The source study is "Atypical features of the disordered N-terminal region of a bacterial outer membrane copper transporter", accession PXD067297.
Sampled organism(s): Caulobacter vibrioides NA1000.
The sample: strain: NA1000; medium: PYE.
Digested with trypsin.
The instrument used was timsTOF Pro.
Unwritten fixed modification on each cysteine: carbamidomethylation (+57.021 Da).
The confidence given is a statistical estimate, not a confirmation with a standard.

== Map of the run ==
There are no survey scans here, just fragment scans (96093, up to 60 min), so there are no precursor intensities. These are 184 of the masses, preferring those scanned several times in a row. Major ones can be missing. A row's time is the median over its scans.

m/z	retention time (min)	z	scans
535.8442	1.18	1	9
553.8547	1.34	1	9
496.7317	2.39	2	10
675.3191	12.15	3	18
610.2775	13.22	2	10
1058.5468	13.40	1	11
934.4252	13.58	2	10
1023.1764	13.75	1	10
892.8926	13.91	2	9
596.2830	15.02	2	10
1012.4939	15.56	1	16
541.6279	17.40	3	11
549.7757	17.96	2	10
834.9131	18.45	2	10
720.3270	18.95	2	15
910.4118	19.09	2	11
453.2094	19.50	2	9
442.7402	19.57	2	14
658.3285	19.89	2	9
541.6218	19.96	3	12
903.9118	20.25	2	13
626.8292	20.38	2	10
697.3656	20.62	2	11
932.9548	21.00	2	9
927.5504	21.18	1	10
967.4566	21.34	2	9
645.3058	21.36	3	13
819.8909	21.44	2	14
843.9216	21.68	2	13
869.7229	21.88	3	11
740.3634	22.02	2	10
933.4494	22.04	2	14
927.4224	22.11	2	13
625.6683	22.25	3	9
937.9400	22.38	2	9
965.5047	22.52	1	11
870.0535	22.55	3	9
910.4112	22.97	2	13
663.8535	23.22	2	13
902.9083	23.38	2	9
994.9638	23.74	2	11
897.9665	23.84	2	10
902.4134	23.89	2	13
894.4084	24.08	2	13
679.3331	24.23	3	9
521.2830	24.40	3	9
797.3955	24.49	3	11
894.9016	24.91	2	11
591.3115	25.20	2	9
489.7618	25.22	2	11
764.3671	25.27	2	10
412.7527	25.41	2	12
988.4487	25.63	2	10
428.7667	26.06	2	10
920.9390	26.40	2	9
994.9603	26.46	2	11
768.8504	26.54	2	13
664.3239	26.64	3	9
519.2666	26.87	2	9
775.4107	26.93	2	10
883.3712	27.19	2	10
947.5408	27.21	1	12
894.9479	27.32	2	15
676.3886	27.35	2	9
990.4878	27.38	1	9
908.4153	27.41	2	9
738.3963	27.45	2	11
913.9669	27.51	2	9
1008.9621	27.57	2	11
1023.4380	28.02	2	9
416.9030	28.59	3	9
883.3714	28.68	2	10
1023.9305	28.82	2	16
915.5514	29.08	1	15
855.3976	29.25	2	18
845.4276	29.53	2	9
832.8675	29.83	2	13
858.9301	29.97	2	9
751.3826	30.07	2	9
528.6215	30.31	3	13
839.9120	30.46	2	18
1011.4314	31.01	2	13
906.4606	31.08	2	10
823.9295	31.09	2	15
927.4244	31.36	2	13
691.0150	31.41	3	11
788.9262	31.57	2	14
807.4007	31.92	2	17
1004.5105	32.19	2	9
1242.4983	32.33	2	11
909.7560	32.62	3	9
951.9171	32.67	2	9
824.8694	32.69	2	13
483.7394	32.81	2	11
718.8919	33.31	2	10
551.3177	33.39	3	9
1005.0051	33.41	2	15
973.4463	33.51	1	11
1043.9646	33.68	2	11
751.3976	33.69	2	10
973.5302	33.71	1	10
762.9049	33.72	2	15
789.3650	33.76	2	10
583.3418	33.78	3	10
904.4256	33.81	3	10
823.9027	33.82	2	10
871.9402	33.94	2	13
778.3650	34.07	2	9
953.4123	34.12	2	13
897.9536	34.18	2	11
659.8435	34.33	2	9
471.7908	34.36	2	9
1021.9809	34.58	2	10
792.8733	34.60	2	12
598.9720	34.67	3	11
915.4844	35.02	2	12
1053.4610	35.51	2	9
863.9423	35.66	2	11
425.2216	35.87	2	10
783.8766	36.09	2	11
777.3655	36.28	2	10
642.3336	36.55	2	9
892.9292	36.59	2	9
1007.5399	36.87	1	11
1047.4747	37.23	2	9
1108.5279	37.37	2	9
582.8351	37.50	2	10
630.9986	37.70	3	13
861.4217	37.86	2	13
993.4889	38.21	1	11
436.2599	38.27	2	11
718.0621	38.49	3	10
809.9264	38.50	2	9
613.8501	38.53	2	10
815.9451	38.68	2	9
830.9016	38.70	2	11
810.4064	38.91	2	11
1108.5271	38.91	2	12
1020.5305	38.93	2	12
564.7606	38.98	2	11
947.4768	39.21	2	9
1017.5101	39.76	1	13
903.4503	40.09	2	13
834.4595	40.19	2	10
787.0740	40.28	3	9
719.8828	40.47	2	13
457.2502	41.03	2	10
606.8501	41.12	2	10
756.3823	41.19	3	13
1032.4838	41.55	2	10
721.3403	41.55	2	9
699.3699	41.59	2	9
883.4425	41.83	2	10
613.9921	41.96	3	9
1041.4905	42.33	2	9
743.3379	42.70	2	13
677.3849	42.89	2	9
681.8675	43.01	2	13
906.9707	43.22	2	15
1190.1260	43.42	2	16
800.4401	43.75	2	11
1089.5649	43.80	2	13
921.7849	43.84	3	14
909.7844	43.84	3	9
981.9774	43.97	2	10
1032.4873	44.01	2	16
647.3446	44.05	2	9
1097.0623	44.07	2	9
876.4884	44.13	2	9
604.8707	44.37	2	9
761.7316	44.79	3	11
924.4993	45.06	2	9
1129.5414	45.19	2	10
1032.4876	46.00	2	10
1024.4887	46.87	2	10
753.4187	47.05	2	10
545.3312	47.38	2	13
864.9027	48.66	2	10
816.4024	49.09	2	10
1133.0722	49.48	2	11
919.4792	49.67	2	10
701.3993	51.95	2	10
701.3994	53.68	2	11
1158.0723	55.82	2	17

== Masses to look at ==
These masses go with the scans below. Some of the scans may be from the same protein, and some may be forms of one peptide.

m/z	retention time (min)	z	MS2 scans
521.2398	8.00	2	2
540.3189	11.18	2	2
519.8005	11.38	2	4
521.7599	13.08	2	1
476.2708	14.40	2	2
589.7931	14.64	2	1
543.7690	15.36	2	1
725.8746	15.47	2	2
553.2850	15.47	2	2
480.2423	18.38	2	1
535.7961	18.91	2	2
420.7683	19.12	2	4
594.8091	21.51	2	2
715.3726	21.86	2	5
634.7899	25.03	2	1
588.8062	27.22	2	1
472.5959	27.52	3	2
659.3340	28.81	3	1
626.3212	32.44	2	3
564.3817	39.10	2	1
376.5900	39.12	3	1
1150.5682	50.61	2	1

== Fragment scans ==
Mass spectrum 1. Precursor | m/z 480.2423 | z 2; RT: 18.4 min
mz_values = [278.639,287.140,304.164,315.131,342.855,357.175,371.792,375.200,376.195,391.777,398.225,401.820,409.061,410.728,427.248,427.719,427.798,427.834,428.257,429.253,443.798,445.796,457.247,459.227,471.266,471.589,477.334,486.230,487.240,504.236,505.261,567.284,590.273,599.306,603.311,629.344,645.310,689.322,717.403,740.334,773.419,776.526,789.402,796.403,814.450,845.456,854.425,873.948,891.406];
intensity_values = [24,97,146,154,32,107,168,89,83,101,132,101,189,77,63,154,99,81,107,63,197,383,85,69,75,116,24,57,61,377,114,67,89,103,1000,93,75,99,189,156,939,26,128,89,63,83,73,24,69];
Fragment assignments:
mz,ion
304.164,y2
375.200,y3
504.236,y4
603.311,y5
773.419,y7
357.175,b4
287.140,y2-NH3
486.230,y4-H2O
567.284,b6-H2O
Top hit: DAGLVEAER
Probability: 99%
Alternatives: none

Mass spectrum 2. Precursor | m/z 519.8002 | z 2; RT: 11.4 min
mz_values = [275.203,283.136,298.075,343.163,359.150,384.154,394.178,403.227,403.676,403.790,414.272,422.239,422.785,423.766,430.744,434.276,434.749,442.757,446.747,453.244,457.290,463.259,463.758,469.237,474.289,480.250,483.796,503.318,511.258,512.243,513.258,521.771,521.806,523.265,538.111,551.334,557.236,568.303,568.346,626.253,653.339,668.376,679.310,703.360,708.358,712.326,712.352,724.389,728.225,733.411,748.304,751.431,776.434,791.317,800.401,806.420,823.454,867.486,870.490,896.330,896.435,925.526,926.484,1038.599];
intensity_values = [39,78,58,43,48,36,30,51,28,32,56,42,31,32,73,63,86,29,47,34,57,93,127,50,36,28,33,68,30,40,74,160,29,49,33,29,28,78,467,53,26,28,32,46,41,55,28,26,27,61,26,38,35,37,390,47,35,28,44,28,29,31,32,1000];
Fragment assignments:
mz,ion
414.272,y4
568.346,y6
434.749,y9++
463.259,y10++
343.163,b4
568.303,b6
446.747,b10++
453.244,b5-H2O
1038.599,precursor
422.239,internal PGPVA
Top hit: LGDGKPGPVAK
Probability: 99%
Alternatives: none

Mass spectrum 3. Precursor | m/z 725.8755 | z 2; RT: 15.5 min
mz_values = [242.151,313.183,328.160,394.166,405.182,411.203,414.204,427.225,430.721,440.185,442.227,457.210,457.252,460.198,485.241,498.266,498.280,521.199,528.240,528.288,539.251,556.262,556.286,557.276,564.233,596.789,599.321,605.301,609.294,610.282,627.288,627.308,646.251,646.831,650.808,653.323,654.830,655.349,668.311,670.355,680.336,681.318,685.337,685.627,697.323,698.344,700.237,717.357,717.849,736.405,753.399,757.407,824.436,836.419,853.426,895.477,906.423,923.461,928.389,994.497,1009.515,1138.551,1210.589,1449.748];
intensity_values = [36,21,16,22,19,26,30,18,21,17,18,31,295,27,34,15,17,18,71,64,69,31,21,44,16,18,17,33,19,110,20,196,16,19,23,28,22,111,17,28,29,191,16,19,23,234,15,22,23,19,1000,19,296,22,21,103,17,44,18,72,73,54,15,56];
Fragment assignments:
mz,ion
457.252,y4
528.288,y5
599.321,y6
753.399,y8
824.436,y9
895.477,y10
1009.515,y11
1138.551,y12
605.301,y13++
654.830,y14++
242.151,b3
313.183,b4
442.227,b5
556.262,b6
627.308,b7
698.344,b8
923.461,b11
994.497,b12
596.789,y13-NH3++
539.251,b6-NH3
609.294,b7-H2O
610.282,b7-NH3
680.336,b8-H2O
681.318,b8-NH3
906.423,b11-NH3
670.355,a8
717.357,precursor-NH3++
Top hit: AAVAENAAPGAAPGQR
Probability: 99%
Alternatives: none

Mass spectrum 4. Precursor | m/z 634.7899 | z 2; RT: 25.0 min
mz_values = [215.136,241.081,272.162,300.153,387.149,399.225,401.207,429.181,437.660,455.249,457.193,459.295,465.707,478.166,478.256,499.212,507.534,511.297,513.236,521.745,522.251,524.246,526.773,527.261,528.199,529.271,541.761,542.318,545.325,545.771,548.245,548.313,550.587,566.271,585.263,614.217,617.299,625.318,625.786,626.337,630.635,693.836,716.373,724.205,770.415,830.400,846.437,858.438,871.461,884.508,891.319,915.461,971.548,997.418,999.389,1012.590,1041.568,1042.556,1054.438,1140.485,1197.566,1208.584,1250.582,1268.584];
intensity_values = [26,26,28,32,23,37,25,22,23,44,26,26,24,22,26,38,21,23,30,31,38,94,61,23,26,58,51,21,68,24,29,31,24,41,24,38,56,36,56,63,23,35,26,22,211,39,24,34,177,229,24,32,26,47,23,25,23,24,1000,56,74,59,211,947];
Fragment assignments: nothing assigned
Top hit: unassigned
Several fragments fit a peptide of similar m/z: VEAVTPEAGGALR (2+), giving b3 300.153, b4 399.225, y8 770.415, y9 871.461, y11 1041.568

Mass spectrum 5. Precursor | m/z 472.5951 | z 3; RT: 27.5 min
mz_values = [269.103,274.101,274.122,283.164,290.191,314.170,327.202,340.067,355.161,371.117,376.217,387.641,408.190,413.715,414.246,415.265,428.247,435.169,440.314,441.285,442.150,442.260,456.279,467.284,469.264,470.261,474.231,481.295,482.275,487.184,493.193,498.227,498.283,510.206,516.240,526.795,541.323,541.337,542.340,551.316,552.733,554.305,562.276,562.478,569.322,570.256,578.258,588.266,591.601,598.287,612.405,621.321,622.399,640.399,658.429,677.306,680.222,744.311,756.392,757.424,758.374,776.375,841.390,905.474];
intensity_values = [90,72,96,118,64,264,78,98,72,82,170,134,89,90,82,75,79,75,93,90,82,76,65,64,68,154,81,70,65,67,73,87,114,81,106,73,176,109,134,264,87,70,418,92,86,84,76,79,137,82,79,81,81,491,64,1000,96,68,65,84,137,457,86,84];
Fragment assignments:
mz,ion
376.217,y4
562.276,y6
677.306,y7
776.375,y8
541.337,b5
640.399,b6
612.405,a6
274.101,internal DAS
314.170,internal LEA
442.260,internal KLEA
Top hit: VKLEAVVDDASAAK
Probability: 90%
Alternatives: none

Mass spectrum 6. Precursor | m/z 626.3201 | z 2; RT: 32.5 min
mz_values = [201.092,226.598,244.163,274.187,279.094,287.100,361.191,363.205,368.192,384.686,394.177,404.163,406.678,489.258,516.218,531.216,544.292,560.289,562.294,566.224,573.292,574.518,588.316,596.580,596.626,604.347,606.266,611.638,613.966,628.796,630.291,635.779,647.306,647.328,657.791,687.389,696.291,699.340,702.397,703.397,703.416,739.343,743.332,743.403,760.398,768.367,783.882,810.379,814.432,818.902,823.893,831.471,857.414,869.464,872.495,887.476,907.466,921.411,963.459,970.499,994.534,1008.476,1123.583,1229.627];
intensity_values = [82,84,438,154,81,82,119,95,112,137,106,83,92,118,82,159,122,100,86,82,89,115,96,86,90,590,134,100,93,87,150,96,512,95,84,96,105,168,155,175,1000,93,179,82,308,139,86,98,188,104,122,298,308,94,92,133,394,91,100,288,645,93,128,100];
Fragment assignments:
mz,ion
244.163,y2
604.347,y5
703.416,y6
831.471,y7
994.534,y8
1123.583,y9
562.294,y9++
1008.476,b9
814.432,y7-NH3
489.258,y8-NH3++
531.216,b5-H2O
630.291,b6-H2O
Top hit: GAEYQVNFVPK
Probability: 99%
Alternatives: none

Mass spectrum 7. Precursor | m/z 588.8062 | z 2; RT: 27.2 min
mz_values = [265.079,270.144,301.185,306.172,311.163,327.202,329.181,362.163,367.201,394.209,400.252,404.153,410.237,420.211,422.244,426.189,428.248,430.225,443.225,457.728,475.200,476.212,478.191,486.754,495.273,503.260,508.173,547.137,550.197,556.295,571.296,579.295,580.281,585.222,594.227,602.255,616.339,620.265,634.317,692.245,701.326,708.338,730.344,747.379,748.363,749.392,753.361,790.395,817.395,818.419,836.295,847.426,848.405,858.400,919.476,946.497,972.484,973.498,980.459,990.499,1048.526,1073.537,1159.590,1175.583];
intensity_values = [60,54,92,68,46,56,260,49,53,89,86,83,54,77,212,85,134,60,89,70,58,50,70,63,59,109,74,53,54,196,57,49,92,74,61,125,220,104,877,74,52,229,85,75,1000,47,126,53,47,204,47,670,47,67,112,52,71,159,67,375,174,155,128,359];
Fragment assignments:
mz,ion
503.260,y4
616.339,y5
747.379,y6
818.419,y7
919.476,y8
990.499,y9
430.225,b5
730.344,y6-NH3
972.484,y9-H2O
486.754,y9-H2O++
580.281,precursor-NH3++
Top hit: SVATAMIQAER
Probability: 95%
Alternatives: none
Another precursor seems to contribute: TGGLVNPDFQK (2+), giving b4 329.181, b5 428.248, y5 634.317, y6 748.363, y7 847.426

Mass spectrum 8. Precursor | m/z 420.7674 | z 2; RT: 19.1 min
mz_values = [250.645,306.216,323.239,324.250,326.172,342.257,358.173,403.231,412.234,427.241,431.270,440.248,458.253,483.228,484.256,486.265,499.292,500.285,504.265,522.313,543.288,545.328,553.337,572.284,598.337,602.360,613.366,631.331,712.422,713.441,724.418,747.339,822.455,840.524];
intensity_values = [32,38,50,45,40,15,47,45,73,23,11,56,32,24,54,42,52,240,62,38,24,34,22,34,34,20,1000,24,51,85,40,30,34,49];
Fragment assignments:
mz,ion
403.231,y3
500.285,y4
250.645,y4++
613.366,y5
323.239,b3-H2O
326.172,internal PLD
Top hit: KVLPLDR
Probability: 90%
Alternatives: none

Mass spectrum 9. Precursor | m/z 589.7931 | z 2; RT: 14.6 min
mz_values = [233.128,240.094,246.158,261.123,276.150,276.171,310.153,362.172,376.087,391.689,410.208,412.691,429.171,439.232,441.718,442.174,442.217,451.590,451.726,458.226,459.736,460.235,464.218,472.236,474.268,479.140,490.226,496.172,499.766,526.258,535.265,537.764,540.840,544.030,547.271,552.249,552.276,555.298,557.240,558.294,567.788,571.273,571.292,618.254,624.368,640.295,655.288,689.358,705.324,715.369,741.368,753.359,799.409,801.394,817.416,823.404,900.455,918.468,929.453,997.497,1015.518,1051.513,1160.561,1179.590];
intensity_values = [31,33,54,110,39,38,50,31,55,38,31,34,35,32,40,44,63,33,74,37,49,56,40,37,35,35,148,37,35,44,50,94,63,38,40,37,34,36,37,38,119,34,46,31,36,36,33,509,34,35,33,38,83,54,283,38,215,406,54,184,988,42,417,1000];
Fragment assignments:
mz,ion
246.158,y2
474.268,y4
689.358,y6
817.416,y7
918.468,y8
459.736,y8++
1015.518,y9
261.123,b2
362.172,b3
490.226,b4
705.324,b6
571.292,y5-NH3
799.409,y7-H2O
900.455,y8-H2O
997.497,y9-H2O
233.128,a2
460.235,y8++ M+1
Top hit: YPTQTNEVAR
Probability: 99%
Alternatives: none

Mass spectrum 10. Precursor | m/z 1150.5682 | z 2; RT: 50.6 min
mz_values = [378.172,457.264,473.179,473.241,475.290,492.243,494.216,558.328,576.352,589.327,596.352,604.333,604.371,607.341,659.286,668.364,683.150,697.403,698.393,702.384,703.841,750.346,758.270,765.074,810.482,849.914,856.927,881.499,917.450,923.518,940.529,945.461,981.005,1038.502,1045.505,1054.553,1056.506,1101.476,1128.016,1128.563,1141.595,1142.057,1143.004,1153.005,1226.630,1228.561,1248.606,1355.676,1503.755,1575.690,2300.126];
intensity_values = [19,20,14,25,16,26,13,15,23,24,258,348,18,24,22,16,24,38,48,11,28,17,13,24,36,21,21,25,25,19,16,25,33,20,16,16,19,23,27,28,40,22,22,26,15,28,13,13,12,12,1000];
Fragment assignments:
mz,ion
596.352,y5
697.403,y6
810.482,y7
1054.553,y9
1226.630,y11
1355.676,y12
604.333,b5
945.461,b8
473.241,b4-H2O
1228.561,b11-H2O
1142.057,precursor-NH3++
2300.126,precursor
Top hit: LTFELPDEETADELTPNLPR
Probability: 90%
Alternatives: none

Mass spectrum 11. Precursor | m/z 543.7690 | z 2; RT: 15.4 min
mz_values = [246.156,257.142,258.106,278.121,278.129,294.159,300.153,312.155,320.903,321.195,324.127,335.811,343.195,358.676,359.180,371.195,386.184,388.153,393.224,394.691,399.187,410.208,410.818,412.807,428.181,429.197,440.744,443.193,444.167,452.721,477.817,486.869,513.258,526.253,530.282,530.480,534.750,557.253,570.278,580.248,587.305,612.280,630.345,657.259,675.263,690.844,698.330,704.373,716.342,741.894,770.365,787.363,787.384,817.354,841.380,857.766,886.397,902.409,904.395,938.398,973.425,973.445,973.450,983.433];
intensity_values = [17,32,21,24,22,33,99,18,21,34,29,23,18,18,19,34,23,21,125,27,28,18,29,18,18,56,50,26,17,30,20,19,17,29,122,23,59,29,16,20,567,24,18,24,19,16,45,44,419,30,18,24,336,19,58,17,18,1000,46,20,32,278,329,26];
Fragment assignments:
mz,ion
246.156,y2
393.224,y3
530.282,y4
587.305,y5
294.159,y5++
716.342,y6
358.676,y6++
787.384,y7
902.409,y8
973.450,y9
300.153,b3
371.195,b4
557.253,b6
841.380,b8
513.258,y4-NH3
570.278,y5-NH3
698.330,y6-H2O
770.365,y7-NH3
443.193,y8-NH3++
343.195,a4
258.106,internal ADA
324.127,internal EGH
Top hit: LADAEGHFAR
Probability: 99%
Alternatives: none

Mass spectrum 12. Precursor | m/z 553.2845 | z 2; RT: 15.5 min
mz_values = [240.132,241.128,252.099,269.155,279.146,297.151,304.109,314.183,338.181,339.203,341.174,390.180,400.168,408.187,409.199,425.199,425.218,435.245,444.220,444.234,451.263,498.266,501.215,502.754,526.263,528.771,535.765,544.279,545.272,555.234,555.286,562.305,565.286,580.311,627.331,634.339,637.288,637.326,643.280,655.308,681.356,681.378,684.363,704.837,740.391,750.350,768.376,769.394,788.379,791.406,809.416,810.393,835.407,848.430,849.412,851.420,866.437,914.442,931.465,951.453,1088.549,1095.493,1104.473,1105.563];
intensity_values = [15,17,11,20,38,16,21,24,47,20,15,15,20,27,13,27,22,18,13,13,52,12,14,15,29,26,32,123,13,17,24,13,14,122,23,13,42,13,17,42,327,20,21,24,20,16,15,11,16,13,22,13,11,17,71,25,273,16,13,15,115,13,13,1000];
Fragment assignments:
mz,ion
338.181,y2
451.263,y3
580.311,y4
681.356,y5
809.416,y6
866.437,y7
240.132,b2
297.151,b3
425.218,b4
526.263,b5
655.308,b6
768.376,b7
931.465,b8
562.305,y4-H2O
791.406,y6-H2O
848.430,y7-H2O
849.412,y7-NH3
279.146,b3-H2O
408.187,b4-NH3
637.288,b6-H2O
914.442,b8-NH3
498.266,a5
740.391,a7
544.279,precursor-H2O++
1105.563,precursor
314.183,internal KGQ
Top hit: [Gln->pyro-Glu]-QKGQTEIYR
Probability: 99%
Alternatives: none

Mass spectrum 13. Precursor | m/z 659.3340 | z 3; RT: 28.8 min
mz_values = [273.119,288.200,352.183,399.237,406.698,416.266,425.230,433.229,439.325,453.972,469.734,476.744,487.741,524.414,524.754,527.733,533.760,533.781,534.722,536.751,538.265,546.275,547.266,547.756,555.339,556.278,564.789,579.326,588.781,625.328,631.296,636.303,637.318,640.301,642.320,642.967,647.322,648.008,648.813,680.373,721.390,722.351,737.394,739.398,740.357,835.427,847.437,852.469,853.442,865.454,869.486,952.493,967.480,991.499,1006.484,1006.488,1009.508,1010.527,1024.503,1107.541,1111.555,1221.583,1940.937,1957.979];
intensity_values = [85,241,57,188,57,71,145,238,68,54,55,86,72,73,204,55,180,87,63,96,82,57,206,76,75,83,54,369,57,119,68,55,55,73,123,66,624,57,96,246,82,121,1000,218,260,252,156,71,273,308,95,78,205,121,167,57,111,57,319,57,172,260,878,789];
Fragment assignments:
mz,ion
288.200,y2
416.266,y3
579.326,y4
680.373,y5
737.394,y6
865.454,y7
433.229,y7++
952.493,y8
476.744,y8++
1009.508,y9
399.237,b3
625.328,b5
740.357,b6
853.442,b7
967.480,b8
1024.503,b9
1111.555,b10
556.278,b10++
648.813,b12++
847.437,y7-H2O
991.499,y9-H2O
722.351,b6-H2O
835.427,b7-H2O
1006.488,b9-H2O
547.266,b10-H2O++
547.756,b10-NH3++
1221.583,b11-H2O
640.301,b12-NH3++
273.119,internal GSQ
Top hit: ELRPEDLNGSQGTYQLR
Probability: 99%
Alternatives: none

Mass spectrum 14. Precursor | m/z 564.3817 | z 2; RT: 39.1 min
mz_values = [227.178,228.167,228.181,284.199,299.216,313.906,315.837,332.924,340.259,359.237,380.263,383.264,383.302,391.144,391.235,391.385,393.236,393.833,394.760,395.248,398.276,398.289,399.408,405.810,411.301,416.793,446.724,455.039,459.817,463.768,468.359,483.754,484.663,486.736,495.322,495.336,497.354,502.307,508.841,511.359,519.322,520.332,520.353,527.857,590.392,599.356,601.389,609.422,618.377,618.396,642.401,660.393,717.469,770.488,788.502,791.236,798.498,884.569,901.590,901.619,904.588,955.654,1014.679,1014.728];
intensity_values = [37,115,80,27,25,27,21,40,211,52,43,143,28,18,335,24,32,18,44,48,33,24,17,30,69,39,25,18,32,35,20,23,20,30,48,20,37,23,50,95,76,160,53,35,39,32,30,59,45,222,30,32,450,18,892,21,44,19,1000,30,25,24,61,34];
Fragment assignments:
mz,ion
391.235,y3
519.322,y4
618.396,y5
717.469,y6
359.237,y6++
788.502,y7
394.760,y7++
901.590,y8
1014.679,y9
227.178,b2
340.259,b3
411.301,b4
609.422,b6
502.307,y4-NH3
884.569,y8-NH3
383.302,a4
284.199,internal IAV
383.264,internal IAVV
398.276,internal AVVK
Top hit: LIIAVVKPFK
Probability: 99%
Alternatives: none

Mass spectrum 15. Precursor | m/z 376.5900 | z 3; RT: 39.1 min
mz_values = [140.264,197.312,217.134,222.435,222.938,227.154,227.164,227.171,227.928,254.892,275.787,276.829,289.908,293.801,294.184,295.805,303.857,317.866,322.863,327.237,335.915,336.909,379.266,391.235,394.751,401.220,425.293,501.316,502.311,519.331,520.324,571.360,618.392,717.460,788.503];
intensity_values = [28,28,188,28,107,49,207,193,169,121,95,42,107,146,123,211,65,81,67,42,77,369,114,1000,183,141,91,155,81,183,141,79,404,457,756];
Same neutral mass as scan 14, at another charge and at about the same time. Shared peaks include that scan's y3, y4, y5, y6, y7 and y7++.
Fragment assignments:
mz,ion
294.184,y2
391.235,y3
519.331,y4
618.392,y5
717.460,y6
788.503,y7
394.751,y7++
501.316,y4-H2O
502.311,y4-NH3
327.237,internal VVK
Top hit: LIIAVVKPFK
Probability: 99%
Alternatives: none

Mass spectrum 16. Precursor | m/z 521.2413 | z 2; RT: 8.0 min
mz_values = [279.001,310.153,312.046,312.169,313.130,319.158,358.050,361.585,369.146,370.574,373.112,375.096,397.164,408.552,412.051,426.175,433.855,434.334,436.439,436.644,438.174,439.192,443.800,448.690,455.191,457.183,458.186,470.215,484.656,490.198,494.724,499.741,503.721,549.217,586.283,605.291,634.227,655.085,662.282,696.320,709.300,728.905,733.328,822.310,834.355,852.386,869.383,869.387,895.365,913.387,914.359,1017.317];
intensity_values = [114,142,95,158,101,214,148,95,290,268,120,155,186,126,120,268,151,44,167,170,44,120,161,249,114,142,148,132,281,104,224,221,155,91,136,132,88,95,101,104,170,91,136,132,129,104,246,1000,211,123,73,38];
Fragment assignments:
mz,ion
319.158,y3
869.387,y7
310.153,b3
439.192,b4
895.365,b8
457.183,internal HFGD
Top hit: TAHEHFGDK
Probability: 95%
Alternatives: none

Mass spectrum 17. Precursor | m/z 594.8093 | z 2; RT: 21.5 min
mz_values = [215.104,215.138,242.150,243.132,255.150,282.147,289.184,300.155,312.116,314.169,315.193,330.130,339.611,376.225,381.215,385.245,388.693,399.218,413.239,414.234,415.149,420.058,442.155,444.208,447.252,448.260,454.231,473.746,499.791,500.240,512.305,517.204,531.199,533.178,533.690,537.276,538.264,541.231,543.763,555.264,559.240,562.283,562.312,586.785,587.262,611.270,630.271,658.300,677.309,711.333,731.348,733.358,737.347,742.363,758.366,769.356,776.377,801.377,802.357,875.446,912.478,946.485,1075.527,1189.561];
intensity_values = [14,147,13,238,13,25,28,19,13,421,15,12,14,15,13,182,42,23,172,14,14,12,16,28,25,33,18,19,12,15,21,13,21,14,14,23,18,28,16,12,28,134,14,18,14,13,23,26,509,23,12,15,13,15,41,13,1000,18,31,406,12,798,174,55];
Compared with scan 5, this peptide measures about 227.16 Da lighter. The peaks in common include scan 5's y4, y6, y7 and y8. Moved by the same mass: that scan's b5 to 314.169 (b3 here), b6 to 413.239 (b4 here).
Fragment assignments:
mz,ion
289.184,y3
376.225,y4
447.252,y5
562.283,y6
677.309,y7
776.377,y8
388.693,y8++
875.446,y9
946.485,y10
473.746,y10++
1075.527,y11
538.264,y11++
243.132,b2
314.169,b3
413.239,b4
512.305,b5
742.363,b7
758.366,y8-H2O
215.138,a2
385.245,a4
215.104,internal VD
282.147,internal EAV-H2O
300.155,internal EAV
330.130,internal VDD
Top hit: LEAVVDDASAAK
Probability: 99%
Alternatives: none

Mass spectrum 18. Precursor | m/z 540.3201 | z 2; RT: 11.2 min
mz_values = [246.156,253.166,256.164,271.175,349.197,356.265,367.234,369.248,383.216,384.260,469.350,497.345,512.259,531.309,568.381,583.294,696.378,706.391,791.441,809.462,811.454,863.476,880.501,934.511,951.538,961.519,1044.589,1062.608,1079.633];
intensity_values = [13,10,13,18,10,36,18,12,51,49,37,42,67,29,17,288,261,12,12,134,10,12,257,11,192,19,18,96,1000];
Fragment assignments:
mz,ion
246.156,y2
383.216,y3
512.259,y4
583.294,y5
696.378,y6
809.462,y7
880.501,y8
951.538,y9
271.175,b3
384.260,b4
497.345,b5
568.381,b6
863.476,y8-NH3
934.511,y9-NH3
253.166,b3-H2O
367.234,b4-NH3
356.265,a4
469.350,a5
531.309,precursor-H2O++
1079.633,precursor
256.164,internal AAL
369.248,internal AALI
Top hit: KAALIAEHAR
Probability: 99%
Alternatives: none

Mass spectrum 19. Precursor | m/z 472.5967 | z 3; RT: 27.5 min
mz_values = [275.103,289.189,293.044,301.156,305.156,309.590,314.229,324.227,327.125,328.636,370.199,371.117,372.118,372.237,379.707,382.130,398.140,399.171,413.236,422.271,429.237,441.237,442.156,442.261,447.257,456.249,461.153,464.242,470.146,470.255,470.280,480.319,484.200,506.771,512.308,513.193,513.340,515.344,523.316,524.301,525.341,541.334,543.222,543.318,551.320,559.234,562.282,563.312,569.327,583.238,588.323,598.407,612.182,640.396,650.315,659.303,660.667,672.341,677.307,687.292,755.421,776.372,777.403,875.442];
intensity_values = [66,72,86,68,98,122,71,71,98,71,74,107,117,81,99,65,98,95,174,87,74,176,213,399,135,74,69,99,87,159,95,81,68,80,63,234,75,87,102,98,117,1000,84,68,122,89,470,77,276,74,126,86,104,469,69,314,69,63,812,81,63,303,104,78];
Same precursor as scan 5 and at about the same time. Recurring here: scan 5's b5, b6, y6, y7 and y8.
Fragment assignments:
mz,ion
289.189,y3
447.257,y5
562.282,y6
677.307,y7
776.372,y8
875.442,y9
541.334,b5
640.396,b6
659.303,y7-H2O
324.227,b3-NH3
523.316,b5-H2O
524.301,b5-NH3
513.340,a5
413.236,internal LEAV
442.261,internal KLEA
Top hit: VKLEAVVDDASAAK
Probability: 90%
Alternatives: none

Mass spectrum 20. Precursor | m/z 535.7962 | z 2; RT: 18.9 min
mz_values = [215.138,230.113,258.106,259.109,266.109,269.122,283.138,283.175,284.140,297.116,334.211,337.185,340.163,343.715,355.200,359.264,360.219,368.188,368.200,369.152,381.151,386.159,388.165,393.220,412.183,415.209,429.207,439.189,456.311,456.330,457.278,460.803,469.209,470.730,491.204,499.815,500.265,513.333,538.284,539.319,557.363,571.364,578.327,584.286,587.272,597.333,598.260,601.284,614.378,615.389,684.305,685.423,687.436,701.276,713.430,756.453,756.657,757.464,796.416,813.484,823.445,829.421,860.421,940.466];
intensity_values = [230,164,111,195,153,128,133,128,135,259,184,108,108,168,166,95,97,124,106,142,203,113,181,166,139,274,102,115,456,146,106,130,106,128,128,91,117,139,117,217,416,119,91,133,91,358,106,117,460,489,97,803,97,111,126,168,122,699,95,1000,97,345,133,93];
Fragment assignments:
mz,ion
359.264,y3
456.311,y4
557.363,y5
614.378,y6
685.423,y7
756.453,y8
813.484,y9
258.106,b3
386.159,b5
334.211,y7-H2O++
297.116,b4-H2O
439.189,b6-H2O
230.113,a3
Top hit: GAEGAAGTPVIK
Probability: 99%
Alternatives: none

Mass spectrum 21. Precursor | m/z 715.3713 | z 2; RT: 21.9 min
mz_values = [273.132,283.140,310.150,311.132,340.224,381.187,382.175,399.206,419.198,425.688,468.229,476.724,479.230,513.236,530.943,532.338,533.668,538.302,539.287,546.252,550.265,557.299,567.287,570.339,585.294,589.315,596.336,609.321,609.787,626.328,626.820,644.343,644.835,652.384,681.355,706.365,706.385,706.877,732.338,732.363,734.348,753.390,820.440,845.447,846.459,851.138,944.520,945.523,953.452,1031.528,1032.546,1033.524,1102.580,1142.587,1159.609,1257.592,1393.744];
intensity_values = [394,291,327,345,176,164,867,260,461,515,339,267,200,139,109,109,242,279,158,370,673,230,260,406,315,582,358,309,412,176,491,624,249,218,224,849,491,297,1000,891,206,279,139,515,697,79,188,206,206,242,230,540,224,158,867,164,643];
Fragment assignments:
mz,ion
546.252,y4
732.363,y6
845.447,y7
944.520,y8
1031.528,y9
1102.580,y10
1159.609,y11
644.343,y12++
399.206,b5
585.294,b7
1142.587,y11-NH3
310.150,b4-H2O
311.132,b4-NH3
381.187,b5-H2O
382.175,b5-NH3
468.229,b6-H2O
567.287,b7-H2O
681.355,b8-NH3
706.365,precursor-H2O++
945.523,y8 M+1
Top hit: AAQGASVISVQENR
Probability: 99%
Alternatives: none

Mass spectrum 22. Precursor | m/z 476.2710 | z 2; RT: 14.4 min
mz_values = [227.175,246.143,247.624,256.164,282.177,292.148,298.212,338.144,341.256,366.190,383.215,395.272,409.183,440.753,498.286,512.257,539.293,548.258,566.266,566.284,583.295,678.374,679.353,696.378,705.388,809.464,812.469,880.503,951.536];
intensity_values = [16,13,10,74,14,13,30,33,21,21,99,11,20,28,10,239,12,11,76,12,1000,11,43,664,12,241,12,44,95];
Against scan 18, the neutral mass is about 128.10 Da lighter. The peaks in common include that scan's y3, y4, y5, y6, y7 and y8. Shifted by that mass: that scan's b4 to 256.164 (b3 here).
Fragment assignments:
mz,ion
383.215,y3
512.257,y4
583.295,y5
292.148,y5++
696.378,y6
809.464,y7
880.503,y8
440.753,y8++
256.164,b3
366.190,y3-NH3
247.624,y4-H2O++
566.266,y5-NH3
678.374,y6-H2O
679.353,y6-NH3
951.536,precursor
227.175,internal LI
298.212,internal ALI
338.144,internal AEH
409.183,internal AEHA
Top hit: AALIAEHAR
Probability: 99%
Alternatives: none

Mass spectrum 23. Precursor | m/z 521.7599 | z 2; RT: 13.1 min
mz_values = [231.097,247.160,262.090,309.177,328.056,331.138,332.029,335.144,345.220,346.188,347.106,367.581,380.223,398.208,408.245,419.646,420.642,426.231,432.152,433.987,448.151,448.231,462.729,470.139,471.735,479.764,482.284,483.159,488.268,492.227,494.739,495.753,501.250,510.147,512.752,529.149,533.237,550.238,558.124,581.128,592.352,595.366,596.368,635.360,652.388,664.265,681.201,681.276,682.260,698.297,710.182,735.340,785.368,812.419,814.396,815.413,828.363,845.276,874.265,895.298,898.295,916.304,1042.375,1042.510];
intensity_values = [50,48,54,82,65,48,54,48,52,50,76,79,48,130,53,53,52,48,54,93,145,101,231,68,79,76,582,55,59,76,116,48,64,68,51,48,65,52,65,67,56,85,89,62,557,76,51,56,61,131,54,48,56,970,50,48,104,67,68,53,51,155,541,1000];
Fragment assignments:
mz,ion
345.220,y3
482.284,y4
595.366,y5
652.388,y6
812.419,y7
231.097,b2
448.151,b4
698.297,b6
635.360,y6-NH3
512.752,precursor-H2O++
1042.510,precursor
Top hit: TECGIHVAR
Probability: 99%
Alternatives: none

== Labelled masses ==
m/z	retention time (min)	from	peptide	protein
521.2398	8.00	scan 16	TAHEHFGDK	cysH
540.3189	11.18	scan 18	KAALIAEHAR	rpsO
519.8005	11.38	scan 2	LGDGKPGPVAK	Probable branched-chain-amino-acid aminotransferase (A0A0H3CAD9)
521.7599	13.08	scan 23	TECGIHVAR	cysH
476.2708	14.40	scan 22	AALIAEHAR	rpsO
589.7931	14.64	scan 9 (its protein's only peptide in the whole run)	YPTQTNEVAR	DUF2332 domain-containing protein (A0A290MQE1) (rests on one peptide)
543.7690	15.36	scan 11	LADAEGHFAR	Probable branched-chain-amino-acid aminotransferase (A0A0H3CAD9)
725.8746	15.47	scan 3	AAVAENAAPGAAPGQR	Magnesium transporter MgtE intracellular domain-containing protein (A0A0H3C9Y2)
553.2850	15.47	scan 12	[Gln->pyro-Glu]-QKGQTEIYR	glnK
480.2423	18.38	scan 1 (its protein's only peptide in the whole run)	DAGLVEAER	ArsR-family transcriptional regulator (A0A0H3CAT9) (rests on one peptide)
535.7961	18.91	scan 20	GAEGAAGTPVIK	fliL
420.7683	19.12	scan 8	KVLPLDR	cysH
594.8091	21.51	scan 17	LEAVVDDASAAK	glnK
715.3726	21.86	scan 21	AAQGASVISVQENR	Probable branched-chain-amino-acid aminotransferase (A0A0H3CAD9)
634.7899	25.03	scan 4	unlabelled	-
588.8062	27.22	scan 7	SVATAMIQAER	cpaH
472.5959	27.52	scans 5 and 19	VKLEAVVDDASAAK	glnK
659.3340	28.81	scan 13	ELRPEDLNGSQGTYQLR	fliL
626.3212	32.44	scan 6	GAEYQVNFVPK	glnK
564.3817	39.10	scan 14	LIIAVVKPFK	glnK
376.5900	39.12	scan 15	LIIAVVKPFK	glnK
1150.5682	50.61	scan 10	LTFELPDEETADELTPNLPR	fliL

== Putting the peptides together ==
- Scans 2, 11 and 21: 3 peptides of Probable branched-chain-amino-acid aminotransferase (CCNA_01818, A0A0H3CAD9). These scans cover residues 43-52, 129-142 and 262-272 of its 287 residues.
- Scans 5, 6, 12, 14, 15, 17 and 19: 5 peptides of Nitrogen regulatory protein P-II (glnK, A0A0H3C7U8). These scans cover residues 3-12 and 39-72 of its 112 residues.
- Scans 8, 16 and 23: 3 peptides of Adenosine 5'-phosphosulfate reductase (cysH, A0A0H3C7B1). These scans cover residues 32-40, 127-133 and 224-232 of its 244 residues.
- Scans 10, 13 and 20: 3 peptides of Flagellar FliL protein (fliL, B8GXB6). These scans cover residues 89-100, 132-151 and 162-178 of its 205 residues.
- Scans 18 and 22: 2 peptides of Small ribosomal subunit protein uS15 (rpsO, B8GWZ1). These scans cover residues 8-17 of its 89 residues.